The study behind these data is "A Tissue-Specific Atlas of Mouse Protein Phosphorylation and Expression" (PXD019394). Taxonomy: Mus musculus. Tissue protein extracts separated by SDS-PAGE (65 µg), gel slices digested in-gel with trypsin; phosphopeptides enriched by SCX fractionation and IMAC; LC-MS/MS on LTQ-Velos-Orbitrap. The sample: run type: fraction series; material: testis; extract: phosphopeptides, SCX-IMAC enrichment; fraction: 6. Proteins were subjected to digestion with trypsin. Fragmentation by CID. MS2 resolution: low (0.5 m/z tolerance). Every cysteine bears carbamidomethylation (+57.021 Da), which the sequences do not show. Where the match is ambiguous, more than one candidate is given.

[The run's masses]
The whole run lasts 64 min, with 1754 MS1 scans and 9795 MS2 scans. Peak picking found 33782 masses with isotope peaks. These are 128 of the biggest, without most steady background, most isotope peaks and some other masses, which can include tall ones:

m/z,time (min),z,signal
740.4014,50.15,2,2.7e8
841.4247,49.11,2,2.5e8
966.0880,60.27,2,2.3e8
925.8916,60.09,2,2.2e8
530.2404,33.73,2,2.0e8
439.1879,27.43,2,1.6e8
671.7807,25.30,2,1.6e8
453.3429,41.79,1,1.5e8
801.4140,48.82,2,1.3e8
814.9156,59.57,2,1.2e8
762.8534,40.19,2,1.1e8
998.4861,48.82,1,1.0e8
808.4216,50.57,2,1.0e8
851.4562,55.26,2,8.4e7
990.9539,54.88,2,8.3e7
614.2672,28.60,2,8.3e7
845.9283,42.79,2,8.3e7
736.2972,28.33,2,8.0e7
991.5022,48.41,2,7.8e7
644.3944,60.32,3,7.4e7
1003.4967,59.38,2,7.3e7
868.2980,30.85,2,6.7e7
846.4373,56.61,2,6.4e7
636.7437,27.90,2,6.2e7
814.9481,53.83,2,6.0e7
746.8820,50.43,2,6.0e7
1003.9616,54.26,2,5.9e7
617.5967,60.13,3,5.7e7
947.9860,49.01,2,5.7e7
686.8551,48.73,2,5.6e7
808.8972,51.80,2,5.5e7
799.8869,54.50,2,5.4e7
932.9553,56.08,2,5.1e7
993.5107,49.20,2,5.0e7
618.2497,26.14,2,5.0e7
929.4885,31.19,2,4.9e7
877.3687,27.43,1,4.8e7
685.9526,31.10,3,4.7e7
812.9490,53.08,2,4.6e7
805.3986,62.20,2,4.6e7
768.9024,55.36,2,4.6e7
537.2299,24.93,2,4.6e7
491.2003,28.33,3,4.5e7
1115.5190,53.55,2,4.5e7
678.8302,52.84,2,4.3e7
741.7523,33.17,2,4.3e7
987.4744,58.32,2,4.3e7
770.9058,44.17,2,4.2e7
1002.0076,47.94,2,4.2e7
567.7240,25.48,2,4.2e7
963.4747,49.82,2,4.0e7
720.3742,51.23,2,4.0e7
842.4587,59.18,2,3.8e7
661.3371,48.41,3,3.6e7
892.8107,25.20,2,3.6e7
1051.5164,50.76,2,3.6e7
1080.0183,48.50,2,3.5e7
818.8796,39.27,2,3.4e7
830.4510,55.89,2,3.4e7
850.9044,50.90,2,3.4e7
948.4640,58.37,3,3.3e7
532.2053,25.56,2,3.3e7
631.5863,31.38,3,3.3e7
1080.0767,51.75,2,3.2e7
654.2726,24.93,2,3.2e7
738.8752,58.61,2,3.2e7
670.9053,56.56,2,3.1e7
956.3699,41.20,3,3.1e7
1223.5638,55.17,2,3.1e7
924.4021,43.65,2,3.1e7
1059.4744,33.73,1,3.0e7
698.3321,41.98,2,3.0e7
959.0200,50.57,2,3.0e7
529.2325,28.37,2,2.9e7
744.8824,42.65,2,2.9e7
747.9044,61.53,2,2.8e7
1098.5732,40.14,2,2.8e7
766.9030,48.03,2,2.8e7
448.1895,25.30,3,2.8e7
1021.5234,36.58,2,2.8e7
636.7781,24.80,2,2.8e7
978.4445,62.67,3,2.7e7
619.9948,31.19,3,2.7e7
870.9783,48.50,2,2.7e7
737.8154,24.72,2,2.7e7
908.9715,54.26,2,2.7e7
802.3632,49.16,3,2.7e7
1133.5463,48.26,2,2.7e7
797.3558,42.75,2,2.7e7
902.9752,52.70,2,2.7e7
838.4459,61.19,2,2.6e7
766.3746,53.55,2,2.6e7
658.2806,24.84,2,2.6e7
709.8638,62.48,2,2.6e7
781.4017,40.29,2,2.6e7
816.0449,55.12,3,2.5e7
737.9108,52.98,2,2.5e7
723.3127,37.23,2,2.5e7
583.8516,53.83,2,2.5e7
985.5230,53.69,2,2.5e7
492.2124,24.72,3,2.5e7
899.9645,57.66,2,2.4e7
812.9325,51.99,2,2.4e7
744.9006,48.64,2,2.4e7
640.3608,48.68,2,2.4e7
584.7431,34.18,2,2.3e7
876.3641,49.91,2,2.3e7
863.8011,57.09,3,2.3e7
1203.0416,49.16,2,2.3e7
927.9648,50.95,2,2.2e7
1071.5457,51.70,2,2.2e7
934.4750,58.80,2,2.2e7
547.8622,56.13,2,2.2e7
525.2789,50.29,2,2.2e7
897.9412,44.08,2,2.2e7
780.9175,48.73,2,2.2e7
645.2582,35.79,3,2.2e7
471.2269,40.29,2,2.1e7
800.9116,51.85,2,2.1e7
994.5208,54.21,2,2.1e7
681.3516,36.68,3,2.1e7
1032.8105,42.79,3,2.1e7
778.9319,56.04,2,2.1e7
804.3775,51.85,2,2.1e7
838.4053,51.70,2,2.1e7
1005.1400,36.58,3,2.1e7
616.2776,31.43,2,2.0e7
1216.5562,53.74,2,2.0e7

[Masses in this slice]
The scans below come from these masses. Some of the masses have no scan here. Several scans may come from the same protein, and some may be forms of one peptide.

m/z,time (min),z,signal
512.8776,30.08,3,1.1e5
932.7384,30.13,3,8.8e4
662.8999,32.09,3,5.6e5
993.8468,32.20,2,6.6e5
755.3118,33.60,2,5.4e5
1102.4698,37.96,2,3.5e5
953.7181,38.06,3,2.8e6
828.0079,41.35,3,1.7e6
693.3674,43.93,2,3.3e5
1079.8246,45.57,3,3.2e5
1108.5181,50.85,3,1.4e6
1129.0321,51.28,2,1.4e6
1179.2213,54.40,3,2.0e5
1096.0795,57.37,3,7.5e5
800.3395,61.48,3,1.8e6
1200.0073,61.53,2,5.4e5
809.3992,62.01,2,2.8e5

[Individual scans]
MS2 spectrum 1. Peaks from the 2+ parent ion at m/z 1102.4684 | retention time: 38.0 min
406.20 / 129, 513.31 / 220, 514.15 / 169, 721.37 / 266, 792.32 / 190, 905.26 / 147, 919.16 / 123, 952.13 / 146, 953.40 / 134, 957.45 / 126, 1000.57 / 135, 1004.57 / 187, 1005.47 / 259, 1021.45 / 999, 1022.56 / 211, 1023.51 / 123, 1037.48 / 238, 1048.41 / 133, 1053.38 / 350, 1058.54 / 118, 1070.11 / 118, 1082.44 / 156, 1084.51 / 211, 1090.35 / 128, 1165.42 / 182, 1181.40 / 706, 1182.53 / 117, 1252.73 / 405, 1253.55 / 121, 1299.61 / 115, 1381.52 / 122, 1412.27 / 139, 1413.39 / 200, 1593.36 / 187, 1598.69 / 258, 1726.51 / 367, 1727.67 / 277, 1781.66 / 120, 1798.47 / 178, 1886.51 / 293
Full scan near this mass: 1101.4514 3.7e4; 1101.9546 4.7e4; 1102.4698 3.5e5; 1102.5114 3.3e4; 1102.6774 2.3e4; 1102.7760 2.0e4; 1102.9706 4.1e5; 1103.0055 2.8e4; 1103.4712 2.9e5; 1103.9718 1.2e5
What it could be:
  GFSSVSEEEACGGDADSLSTAK | very likely
Source protein: Tudor domain-containing protein 6 (Tdrd6, P61407)
Ions assigned: 1021.45 = y11 | 1181.40 = y12 | 1252.73 = y13 | 1726.51 = y17 | 1727.67 = y17 iso1 | 721.37 = y7 | 1005.47 = b10-H2O | 1598.69 = b16 | 1022.56 = y11 iso1 | 792.32 = y8 | 1165.42 = b11-H2O | 1798.47 = b18 | 952.13 = b9 | 1412.27 = b14 | 1000.57 = y20^2 | 406.20 = y4 | 1381.52 = y14 | 1253.55 = y13 iso1 | 1182.53 = y12 iso1

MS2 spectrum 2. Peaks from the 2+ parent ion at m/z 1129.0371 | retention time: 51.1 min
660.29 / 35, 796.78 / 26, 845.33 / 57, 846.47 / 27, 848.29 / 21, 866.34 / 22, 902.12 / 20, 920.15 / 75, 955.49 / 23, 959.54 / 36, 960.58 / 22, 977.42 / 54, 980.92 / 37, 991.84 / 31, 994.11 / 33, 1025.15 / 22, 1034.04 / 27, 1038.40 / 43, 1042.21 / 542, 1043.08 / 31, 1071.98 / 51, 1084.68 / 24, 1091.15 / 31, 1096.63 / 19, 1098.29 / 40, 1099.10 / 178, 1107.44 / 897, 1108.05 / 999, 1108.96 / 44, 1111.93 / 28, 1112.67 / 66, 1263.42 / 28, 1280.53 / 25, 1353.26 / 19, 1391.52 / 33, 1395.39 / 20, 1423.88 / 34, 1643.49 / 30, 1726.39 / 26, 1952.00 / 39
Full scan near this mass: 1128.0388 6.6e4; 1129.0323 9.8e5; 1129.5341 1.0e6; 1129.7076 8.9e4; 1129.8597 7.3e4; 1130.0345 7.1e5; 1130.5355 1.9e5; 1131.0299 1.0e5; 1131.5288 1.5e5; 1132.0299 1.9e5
What it could be:
  (carb)-MPFPVNHGASSEDSLLQDAAK | toss-up
Source protein: Ubiquitin carboxyl-terminal hydrolase isozyme L1 (Uchl1, Q9R0P9), if the peptide is right
Ions assigned: 1042.21 = y20^2 | 845.33 = y8 | 977.42 = b9-NH3 | 1391.52 = y14 | 1263.42 = y12 | 846.47 = y8 iso1 | 1280.53 = b12-NH3 | 866.34 = b7 | 848.29 = b7-H2O | 1395.39 = b13-NH3

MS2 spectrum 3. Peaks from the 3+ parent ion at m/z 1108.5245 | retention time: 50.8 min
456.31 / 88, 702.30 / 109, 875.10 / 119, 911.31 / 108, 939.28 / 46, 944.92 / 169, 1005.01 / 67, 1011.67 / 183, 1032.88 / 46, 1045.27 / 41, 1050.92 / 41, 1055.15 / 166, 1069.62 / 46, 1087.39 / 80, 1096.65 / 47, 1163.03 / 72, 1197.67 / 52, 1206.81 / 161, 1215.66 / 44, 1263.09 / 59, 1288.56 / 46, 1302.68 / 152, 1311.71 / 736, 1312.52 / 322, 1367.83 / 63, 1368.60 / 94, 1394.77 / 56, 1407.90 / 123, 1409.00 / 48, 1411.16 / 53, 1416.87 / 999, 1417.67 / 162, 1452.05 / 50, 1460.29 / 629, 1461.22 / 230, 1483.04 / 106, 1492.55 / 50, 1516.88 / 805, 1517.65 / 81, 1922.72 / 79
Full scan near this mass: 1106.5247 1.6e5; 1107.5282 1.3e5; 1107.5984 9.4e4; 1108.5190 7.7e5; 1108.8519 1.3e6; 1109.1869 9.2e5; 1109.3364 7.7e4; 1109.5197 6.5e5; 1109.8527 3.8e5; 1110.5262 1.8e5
What it could be:
  YQISPIPLSSETCTSNVSSFVDS(ph)PTSKSPK | toss-up
  YQISPIPLSSETCTSNVSSFVDSPTSKS(ph)PK | long shot
  YQISPIPLSSETCTSNVSSFVDSPTS(ph)KSPK | long shot
Source protein: Testis expressed gene 16 (Tex16, F6Z198), if the peptide is right
Ions assigned (first sequence): 1416.87 = y26^2 | 1516.88 = y28^2 | 1311.71 = y24^2 | 1460.29 = y27^2 | 1011.67 = y28^3 | 944.92 = y26^3 | 1055.15 = y19^2 | 1206.81 = y22^2 | 1302.68 = y24-H2O^2 | 1407.90 = y26-H2O^2 | 875.10 = y24^3 | 702.30 = b6 | 911.31 = y8 | 1368.60 = y25^2 | 456.31 = y8^2 | 1163.03 = y21^2 | 1367.83 = y26-H3PO4^2 | 1411.16 = y27-H3PO4^2 | 1069.62 = b10-NH3 | 1215.66 = b11

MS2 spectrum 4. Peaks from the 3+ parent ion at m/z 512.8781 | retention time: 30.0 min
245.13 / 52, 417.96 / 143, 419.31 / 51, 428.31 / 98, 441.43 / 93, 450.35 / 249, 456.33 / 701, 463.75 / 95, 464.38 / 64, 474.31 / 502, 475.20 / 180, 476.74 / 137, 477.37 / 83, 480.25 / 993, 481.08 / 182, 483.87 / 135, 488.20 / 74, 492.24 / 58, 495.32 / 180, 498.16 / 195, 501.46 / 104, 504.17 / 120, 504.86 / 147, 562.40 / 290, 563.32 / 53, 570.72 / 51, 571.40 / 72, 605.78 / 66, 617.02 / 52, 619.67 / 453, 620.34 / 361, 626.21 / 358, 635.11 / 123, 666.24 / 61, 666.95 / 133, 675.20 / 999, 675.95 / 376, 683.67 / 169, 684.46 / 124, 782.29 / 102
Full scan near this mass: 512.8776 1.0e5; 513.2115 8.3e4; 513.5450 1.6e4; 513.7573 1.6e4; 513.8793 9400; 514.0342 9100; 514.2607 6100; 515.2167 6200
What it could be:
  GLQDGLRS(ph)SSNS(ph)R | long shot
  GLQDGLRSS(ph)SNS(ph)R | long shot
  GLQDGLRS(ph)SS(ph)NSR | long shot
  GLQDGLRSSS(ph)NS(ph)R | long shot
Source protein: Guanine nucleotide-binding protein-like 1 (Gnl1, P36916), if the peptide is right
Ions assigned (first sequence): 480.25 = p-H3PO4^3 | 456.33 = y3 or y11^3 | 619.67 = y10^2 | 562.40 = y9^2 | 498.16 = b9^2 | 683.67 = y11^2 | 428.31 = y7-H3PO4^2 | 477.37 = y7^2 | 492.24 = b10-H3PO4^2 | 570.72 = y10-H3PO4^2

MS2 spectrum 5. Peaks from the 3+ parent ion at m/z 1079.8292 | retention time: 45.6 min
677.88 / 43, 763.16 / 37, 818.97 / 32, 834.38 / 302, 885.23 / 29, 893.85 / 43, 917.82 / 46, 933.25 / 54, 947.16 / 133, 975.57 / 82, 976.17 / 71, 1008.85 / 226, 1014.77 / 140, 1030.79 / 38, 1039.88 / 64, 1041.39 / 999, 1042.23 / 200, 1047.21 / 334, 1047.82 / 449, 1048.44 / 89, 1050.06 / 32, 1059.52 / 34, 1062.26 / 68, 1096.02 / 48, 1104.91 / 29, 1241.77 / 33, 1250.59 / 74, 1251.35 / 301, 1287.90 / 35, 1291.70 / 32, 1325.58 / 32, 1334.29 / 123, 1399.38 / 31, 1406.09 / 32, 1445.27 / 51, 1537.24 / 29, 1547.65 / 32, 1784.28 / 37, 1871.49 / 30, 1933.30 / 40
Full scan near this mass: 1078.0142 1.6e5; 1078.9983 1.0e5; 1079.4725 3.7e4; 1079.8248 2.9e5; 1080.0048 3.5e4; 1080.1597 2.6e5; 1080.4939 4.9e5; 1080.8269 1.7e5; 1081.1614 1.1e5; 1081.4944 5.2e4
What it could be:
  CLS(ph)ES(ph)PPVQEGPAAQATFEPSKPLSIAHK with an M+1 precursor | likely
  CLS(ph)ES(ph)PPVQ(deam)EGPAAQATFEPSKPLSIAHK | long shot
Source protein: PAS domain-containing serine/threonine-protein kinase (Pask, Q8CEE6)
Ions assigned (first sequence): 1047.21 = p-H3PO4^3 | 834.38 = b6 | 947.16 = y18^2 | 1334.29 = y25^2 | 975.57 = y19^2 | 933.25 = y26^3 | 1287.90 = b10 | 1325.58 = y25-H2O^2

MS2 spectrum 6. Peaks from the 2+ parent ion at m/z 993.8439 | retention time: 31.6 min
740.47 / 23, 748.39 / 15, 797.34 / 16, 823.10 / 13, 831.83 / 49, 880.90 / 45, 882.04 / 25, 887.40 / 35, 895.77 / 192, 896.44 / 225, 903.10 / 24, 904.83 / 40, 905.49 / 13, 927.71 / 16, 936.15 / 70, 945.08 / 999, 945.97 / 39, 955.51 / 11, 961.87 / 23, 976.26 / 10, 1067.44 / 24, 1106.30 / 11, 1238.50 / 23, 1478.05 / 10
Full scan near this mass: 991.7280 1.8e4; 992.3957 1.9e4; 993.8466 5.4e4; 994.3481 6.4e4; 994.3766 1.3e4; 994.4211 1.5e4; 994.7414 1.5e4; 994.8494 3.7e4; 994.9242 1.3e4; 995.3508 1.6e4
What it could be:
  ILS(ph)DS(ph)EDCEEKCGER | very likely
Source protein: Bromodomain and WD repeat-containing protein 1 (Brwd1, Q921C3)
Ions assigned: 945.08 = p-H3PO4^2 | 831.83 = y13-H3PO4^2 | 880.90 = y13^2 | 1067.44 = y8

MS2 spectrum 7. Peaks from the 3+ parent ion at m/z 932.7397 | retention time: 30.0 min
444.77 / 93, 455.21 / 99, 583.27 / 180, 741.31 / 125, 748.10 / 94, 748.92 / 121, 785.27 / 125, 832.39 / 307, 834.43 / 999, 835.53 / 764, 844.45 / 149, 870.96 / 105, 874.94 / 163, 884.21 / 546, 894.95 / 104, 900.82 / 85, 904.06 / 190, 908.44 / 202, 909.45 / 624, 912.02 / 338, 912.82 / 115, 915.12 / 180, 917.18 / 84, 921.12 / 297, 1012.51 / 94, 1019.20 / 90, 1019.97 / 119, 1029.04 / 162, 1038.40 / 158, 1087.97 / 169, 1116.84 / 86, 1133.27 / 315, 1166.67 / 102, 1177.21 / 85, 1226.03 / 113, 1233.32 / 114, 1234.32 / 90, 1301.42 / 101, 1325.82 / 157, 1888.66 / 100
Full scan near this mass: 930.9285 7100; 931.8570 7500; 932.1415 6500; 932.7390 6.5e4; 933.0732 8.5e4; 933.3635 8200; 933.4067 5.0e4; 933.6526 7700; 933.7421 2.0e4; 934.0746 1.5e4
What it could be:
  GAEAGGADENTCPAGNGTGAEPAPEAEPAK | very likely
Source protein: Rho guanine nucleotide exchange factor 10 (Arhgef10, Q8C033)
Ions assigned: 909.45 = y9 | 912.02 = y19^2 | 1133.27 = b12 | 832.39 = y18^2 | 1038.40 = y10 | 1325.82 = b29^2 or y28-H2O^2 | 844.45 = b19^2 | 741.31 = y7 | 1019.97 = y21^2 | 870.96 = b20-H2O^2 | 1166.67 = y12 | 1301.42 = b14 | 455.21 = y9^2 | 748.10 = y16^2 | 1177.21 = b26^2

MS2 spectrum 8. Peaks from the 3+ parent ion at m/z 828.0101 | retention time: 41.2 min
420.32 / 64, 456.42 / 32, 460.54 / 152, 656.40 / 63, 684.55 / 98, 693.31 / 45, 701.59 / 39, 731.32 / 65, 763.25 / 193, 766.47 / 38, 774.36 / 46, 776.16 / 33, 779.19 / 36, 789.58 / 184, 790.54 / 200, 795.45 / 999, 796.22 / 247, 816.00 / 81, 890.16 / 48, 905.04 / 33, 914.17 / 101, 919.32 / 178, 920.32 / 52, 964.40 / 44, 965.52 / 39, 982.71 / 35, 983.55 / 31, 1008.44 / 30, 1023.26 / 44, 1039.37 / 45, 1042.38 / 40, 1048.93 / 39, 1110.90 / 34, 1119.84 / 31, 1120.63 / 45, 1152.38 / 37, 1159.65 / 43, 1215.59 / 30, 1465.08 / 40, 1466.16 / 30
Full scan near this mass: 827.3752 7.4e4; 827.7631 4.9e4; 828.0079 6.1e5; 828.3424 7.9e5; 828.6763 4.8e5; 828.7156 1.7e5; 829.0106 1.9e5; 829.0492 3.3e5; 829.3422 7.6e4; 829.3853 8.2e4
What it could be:
  LRADSIS(ph)EEADS(ph)EPESSVLCK | likely
  LRADS(ph)ISEEADS(ph)EPESSVLCK | long shot
Source protein: Bromodomain and WD repeat-containing protein 1 (Brwd1, Q921C3)
Ions assigned (first sequence): 795.45 = p-H3PO4^3 | 790.54 = y20^3 | 919.32 = y8 | 460.54 = y8^2 | 914.17 = y15^2 | 420.32 = y3 | 656.40 = b6 | 920.32 = y8 iso1 | 890.16 = b16-H3PO4^2 | 1039.37 = b19-H3PO4^2 | 693.31 = y6 | 1159.65 = b20-H2O^2 | 701.59 = y12^2 | 1152.38 = b10 | 456.42 = b4 | 1119.84 = b20-H3PO4^2 | 1215.59 = y10

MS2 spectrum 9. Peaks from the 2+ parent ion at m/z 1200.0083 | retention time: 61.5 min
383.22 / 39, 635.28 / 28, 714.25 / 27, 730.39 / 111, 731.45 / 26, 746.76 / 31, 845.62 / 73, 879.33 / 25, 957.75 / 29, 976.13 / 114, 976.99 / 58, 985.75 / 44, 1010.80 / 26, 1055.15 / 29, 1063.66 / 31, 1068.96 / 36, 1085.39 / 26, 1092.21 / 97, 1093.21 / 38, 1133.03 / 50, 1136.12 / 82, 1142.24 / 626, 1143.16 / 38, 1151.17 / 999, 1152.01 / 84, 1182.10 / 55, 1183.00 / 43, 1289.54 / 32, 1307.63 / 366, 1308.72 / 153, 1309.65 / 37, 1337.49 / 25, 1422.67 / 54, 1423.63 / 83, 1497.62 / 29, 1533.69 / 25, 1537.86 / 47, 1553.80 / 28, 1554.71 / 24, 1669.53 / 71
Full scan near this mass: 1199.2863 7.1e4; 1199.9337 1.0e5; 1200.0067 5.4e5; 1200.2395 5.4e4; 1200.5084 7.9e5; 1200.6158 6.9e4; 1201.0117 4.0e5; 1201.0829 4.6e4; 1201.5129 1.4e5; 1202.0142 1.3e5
What it could be:
  MLSS(ph)SFEDDPFFADSFLAHR | toss-up
  MLSSS(ph)FEDDPFFADSFLAHR | long shot
  MLS(ph)SSFEDDPFFADSFLAHR | long shot
Source protein: Myeloid leukemia factor 1 (Mlf1, Q9QWV4)
Ions assigned (first sequence): 1151.17 = p-H3PO4^2 | 1307.63 = y11 | 1308.72 = y11 iso1 | 730.39 = y6 | 1092.21 = b9 | 845.62 = y7 | 1669.53 = b14 | 1422.67 = y12 | 1537.86 = y13 | 383.22 = y3 | 1093.21 = b9 iso1 | 1068.96 = y18-H2O^2 | 1289.54 = y11-H2O | 1063.66 = y9 | 635.28 = b6-H3PO4 | 1085.39 = y19-H3PO4^2 | 731.45 = y6 iso1 | 879.33 = b8-H3PO4

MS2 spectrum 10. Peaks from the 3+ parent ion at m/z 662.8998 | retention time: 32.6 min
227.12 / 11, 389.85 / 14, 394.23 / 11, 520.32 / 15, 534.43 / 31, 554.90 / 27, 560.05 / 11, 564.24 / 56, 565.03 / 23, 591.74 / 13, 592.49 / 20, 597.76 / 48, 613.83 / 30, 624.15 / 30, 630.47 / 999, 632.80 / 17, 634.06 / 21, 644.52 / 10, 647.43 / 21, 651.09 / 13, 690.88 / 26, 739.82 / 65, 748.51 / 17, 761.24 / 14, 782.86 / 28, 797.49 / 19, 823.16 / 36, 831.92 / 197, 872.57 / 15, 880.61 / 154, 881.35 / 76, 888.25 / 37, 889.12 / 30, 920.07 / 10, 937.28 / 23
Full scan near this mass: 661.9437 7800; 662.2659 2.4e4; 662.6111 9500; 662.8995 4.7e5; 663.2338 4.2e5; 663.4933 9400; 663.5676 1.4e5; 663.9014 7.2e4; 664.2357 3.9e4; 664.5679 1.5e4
What it could be:
  ILS(ph)DS(ph)EDCEEKCGER | near certain
Source protein: Bromodomain and WD repeat-containing protein 1 (Brwd1, Q921C3)
Ions assigned: 630.47 = p-H3PO4^3 | 831.92 = y13-H3PO4^2 | 880.61 = y13^2 | 739.82 = y11^2 | 888.25 = y14-H3PO4^2 | 534.43 = y8^2 | 690.88 = y11-H3PO4^2 | 937.28 = y14^2 | 647.43 = y10-H2O^2

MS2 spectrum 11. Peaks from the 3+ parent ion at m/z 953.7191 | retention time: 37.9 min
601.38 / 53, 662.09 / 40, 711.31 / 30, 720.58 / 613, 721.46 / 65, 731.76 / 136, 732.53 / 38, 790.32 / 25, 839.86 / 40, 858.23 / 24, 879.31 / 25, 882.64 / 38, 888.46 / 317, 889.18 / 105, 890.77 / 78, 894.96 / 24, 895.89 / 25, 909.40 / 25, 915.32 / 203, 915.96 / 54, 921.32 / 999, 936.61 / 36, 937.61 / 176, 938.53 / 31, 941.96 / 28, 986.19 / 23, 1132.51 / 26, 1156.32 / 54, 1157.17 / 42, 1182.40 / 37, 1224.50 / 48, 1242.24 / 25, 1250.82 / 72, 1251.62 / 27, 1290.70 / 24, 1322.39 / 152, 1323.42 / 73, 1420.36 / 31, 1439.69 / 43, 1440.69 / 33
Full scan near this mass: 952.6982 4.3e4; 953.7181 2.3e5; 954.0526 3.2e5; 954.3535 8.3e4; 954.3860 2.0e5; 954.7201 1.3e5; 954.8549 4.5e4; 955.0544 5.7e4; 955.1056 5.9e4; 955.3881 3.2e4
What it could be:
  SRS(ph)HPCT(ph)PVGT(ph)PPLQNCEPIESR | long shot
  S(ph)RSHPCT(ph)PVGT(ph)PPLQNCEPIESR | long shot
  S(ph)RS(ph)HPCTPVGT(ph)PPLQNCEPIESR | long shot
Source protein: EF-hand calcium-binding domain-containing protein 6 (Efcab6, Q6P1E8)
Ions assigned (first sequence): 921.32 = p-H3PO4^3 | 720.58 = y12^2 | 888.46 = y16-H3PO4^2 or b7-H3PO4 | 937.61 = y16^2 | 1322.39 = b11-H3PO4 | 889.18 = y15^2 | 1323.42 = b11-H3PO4 iso1 | 1250.82 = b21-H3PO4^2 | 601.38 = y5 | 1439.69 = y12 | 662.09 = b11-H3PO4^2 | 1182.40 = b9 | 936.61 = b16-H3PO4^2 | 1440.69 = y12 iso1 | 1420.36 = b11 | 1132.51 = y9 | 790.32 = y14-H3PO4^2 | 879.31 = b15-H3PO4^2 | 986.19 = b7

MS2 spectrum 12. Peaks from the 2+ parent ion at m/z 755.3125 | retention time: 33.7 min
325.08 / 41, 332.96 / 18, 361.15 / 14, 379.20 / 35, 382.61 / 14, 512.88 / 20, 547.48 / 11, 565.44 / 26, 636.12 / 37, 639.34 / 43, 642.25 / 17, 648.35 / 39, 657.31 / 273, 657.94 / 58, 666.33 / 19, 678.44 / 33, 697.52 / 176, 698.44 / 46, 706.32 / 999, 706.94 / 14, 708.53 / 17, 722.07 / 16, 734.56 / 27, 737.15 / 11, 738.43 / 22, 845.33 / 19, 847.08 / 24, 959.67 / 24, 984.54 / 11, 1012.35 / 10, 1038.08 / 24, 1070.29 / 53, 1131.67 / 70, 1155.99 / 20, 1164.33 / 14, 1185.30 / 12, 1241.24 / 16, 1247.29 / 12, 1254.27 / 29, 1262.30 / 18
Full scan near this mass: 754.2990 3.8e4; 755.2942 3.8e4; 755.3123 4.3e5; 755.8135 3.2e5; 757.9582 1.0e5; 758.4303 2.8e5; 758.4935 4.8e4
What it could be:
  RVS(ph)QNS(ph)LGEMTK | near certain
Source protein: Kinase D-interacting substrate of 220 kDa (Kidins220, E9Q9B7)
Ions assigned: 706.32 = p-H3PO4^2 | 1131.67 = b9 | 325.08 = b3-H3PO4 | 648.35 = b5-NH3 | 379.20 = y3 | 678.44 = y6 | 734.56 = b6-H3PO4 | 565.44 = y5 | 959.67 = y8

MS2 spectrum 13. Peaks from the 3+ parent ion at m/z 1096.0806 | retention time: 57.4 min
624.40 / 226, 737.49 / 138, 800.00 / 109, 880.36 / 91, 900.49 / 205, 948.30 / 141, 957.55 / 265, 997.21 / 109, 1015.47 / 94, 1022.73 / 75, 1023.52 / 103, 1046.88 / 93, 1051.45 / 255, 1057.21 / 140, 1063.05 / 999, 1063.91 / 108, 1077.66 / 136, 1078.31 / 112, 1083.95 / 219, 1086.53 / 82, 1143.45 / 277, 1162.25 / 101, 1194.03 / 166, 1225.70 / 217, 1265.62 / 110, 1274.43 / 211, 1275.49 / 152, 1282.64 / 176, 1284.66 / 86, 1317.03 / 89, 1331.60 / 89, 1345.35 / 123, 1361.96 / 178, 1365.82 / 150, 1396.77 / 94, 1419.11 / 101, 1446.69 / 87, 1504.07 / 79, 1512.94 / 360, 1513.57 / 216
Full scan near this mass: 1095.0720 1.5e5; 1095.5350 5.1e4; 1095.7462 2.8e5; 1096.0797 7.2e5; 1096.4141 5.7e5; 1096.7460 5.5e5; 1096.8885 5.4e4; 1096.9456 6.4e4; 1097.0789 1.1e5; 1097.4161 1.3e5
What it could be:
  MEGMDDDAEDRMS(ph)YLTAMGADYLSCDSR with an M+1 precursor | likely
  MEGMDDDAEDRMSYLT(ph)AMGADYLSCDSR with an M+1 precursor | long shot
  MEGMDDDAEDRMSY(ph)LTAMGADYLSCDSR with an M+1 precursor | long shot
Source protein: Tight junction protein 2 (Tjp2, Q9Z0U1)
Ions assigned (first sequence): 1512.94 = b26^2 or y26^2 | 1143.45 = y10 | 957.55 = b17-H3PO4^2 | 1051.45 = b19-H3PO4^2 | 624.40 = y5 | 1274.43 = y11 | 900.49 = y7 | 1361.96 = y23^2 | 1282.64 = b23-H3PO4^2 | 1275.49 = y11 iso1 | 737.49 = y6 | 1265.62 = b11 | 1162.25 = y20-H3PO4^2 | 1419.11 = y24^2 | 1015.47 = y8 | 1331.60 = b23^2 | 1446.69 = y13 | 1086.53 = y9 | 1022.73 = b18-H3PO4^2

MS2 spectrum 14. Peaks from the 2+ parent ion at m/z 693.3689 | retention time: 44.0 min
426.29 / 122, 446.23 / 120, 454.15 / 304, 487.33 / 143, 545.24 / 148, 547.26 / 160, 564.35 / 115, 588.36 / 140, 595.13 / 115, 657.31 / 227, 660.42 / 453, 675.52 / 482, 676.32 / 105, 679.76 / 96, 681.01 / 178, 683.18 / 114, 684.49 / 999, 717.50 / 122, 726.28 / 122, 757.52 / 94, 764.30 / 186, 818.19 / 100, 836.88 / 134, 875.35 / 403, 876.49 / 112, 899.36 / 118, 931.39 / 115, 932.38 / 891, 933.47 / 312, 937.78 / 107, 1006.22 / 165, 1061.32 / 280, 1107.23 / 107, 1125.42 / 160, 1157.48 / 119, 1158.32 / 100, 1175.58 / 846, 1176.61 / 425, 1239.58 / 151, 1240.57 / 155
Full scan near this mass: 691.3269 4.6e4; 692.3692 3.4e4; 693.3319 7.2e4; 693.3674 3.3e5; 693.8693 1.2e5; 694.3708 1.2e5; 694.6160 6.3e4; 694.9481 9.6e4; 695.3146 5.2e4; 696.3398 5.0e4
What it could be:
  PINEGGTTELLNK | near certain
Source protein: Leucine zipper transcription factor-like protein 1 (Lztfl1, Q9JHQ5)
Ions assigned: 684.49 = p-H2O^2 | 932.38 = y9 | 1175.58 = y11 | 1176.61 = y11 iso1 | 875.35 = y8 | 933.47 = y9 iso1 | 454.15 = b4 | 1061.32 = y10 | 1125.42 = b11 | 1239.58 = b12 | 487.33 = y4 | 588.36 = y11^2 | 717.50 = y6 | 426.29 = a4 | 1157.48 = y11-H2O | 899.36 = b9 | 876.49 = y8 iso1 | 818.19 = y7 | 1158.32 = y11-H2O iso1

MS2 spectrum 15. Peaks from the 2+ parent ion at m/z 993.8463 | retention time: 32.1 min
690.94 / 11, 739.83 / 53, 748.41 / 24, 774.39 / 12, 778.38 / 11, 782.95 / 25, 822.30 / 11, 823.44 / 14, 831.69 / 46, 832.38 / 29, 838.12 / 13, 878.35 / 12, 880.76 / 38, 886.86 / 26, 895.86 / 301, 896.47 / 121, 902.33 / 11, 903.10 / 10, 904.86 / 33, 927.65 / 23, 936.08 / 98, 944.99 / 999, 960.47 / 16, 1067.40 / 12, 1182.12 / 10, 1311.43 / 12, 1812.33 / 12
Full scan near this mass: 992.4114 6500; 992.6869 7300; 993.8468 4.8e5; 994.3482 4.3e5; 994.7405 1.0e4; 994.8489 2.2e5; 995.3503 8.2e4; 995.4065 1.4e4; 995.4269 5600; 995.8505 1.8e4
What it could be:
  ILS(ph)DS(ph)EDCEEKCGER | near certain
Source protein: Bromodomain and WD repeat-containing protein 1 (Brwd1, Q921C3)
Ions assigned: 944.99 = p-H3PO4^2 | 739.83 = y11^2 | 831.69 = y13-H3PO4^2 | 880.76 = y13^2 | 748.41 = y12-H3PO4^2 | 778.38 = y6 | 822.30 = b7-H3PO4

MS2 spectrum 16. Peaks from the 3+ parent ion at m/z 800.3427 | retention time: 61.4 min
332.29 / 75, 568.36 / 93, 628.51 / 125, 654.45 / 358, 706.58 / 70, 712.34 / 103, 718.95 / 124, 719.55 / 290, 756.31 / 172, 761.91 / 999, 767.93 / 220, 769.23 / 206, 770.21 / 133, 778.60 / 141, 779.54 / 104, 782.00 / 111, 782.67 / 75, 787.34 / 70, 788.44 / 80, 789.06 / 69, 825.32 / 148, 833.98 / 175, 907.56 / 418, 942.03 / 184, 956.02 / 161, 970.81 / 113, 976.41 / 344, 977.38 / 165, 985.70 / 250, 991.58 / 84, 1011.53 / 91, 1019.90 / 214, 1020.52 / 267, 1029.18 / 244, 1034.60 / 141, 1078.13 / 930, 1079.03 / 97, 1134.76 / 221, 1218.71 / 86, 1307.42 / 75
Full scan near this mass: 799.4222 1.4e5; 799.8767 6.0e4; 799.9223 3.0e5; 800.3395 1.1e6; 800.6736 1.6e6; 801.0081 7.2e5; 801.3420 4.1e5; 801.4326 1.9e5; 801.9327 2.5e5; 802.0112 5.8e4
What it could be:
  MLSSS(ph)FEDDPFFADSFLAHR | likely
  MLSS(ph)SFEDDPFFADSFLAHR | long shot
Source protein: Myeloid leukemia factor 1 (Mlf1, Q9QWV4)
Ions assigned (first sequence): 1078.13 = y18^2 | 907.56 = y15^2 | 654.45 = y11^2 | 985.70 = y17-H3PO4^2 | 1029.18 = y18-H3PO4^2 | 1134.76 = y19^2 | 767.93 = p-H3PO4^3 | 769.23 = y13^2 or b13-H2O^2 | 942.03 = y16-H3PO4^2 | 833.98 = y14^2 | 1034.60 = y17^2 | 712.34 = y6-H2O or y12^2 | 1307.42 = y11 | 332.29 = b3

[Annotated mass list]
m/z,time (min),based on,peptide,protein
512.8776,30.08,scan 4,GLQDGLRS(ph)SSNS(ph)R (only a guess),"Gnl1, if the peptide is right"
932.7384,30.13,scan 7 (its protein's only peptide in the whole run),GAEAGGADENTCPAGNGTGAEPAPEAEPAK,Arhgef10 (rests on one peptide)
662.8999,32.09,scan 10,ILS(ph)DS(ph)EDCEEKCGER,Brwd1
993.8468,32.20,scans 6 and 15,ILS(ph)DS(ph)EDCEEKCGER,Brwd1
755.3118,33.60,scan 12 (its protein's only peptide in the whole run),RVS(ph)QNS(ph)LGEMTK,Kidins220 (rests on one peptide)
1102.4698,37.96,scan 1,GFSSVSEEEACGGDADSLSTAK,Tdrd6
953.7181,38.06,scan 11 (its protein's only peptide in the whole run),SRS(ph)HPCT(ph)PVGT(ph)PPLQNCEPIESR (site uncertain),Efcab6 (rests on one peptide)
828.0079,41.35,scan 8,LRADSIS(ph)EEADS(ph)EPESSVLCK (site uncertain),Brwd1
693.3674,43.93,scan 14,PINEGGTTELLNK,Lztfl1
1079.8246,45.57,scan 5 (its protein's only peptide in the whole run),CLS(ph)ES(ph)PPVQEGPAAQATFEPSKPLSIAHK with an M+1 precursor (uncertain),Pask (rests on one peptide)
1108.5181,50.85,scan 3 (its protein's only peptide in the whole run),YQISPIPLSSETCTSNVSSFVDS(ph)PTSKSPK (only a guess),"Tex16, if the peptide is right (rests on one peptide)"
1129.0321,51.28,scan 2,(carb)-MPFPVNHGASSEDSLLQDAAK (only a guess),"Uchl1, if the peptide is right"
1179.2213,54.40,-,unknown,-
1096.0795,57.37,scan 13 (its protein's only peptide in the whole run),MEGMDDDAEDRMS(ph)YLTAMGADYLSCDSR with an M+1 precursor (site uncertain),Tjp2 (rests on one peptide)
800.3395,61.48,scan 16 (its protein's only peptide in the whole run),MLSSS(ph)FEDDPFFADSFLAHR (site uncertain),Mlf1 (rests on one peptide)
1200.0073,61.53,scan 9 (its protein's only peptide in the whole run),MLSS(ph)SFEDDPFFADSFLAHR (site uncertain),Mlf1 (rests on one peptide)
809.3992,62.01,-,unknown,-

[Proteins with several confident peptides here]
- Scans 6, 8, 10 and 15: 2 peptides of Bromodomain and WD repeat-containing protein 1 (Brwd1, Q921C3). These scans cover residues 1778-1798 and 1808-1822 of its 2304 residues.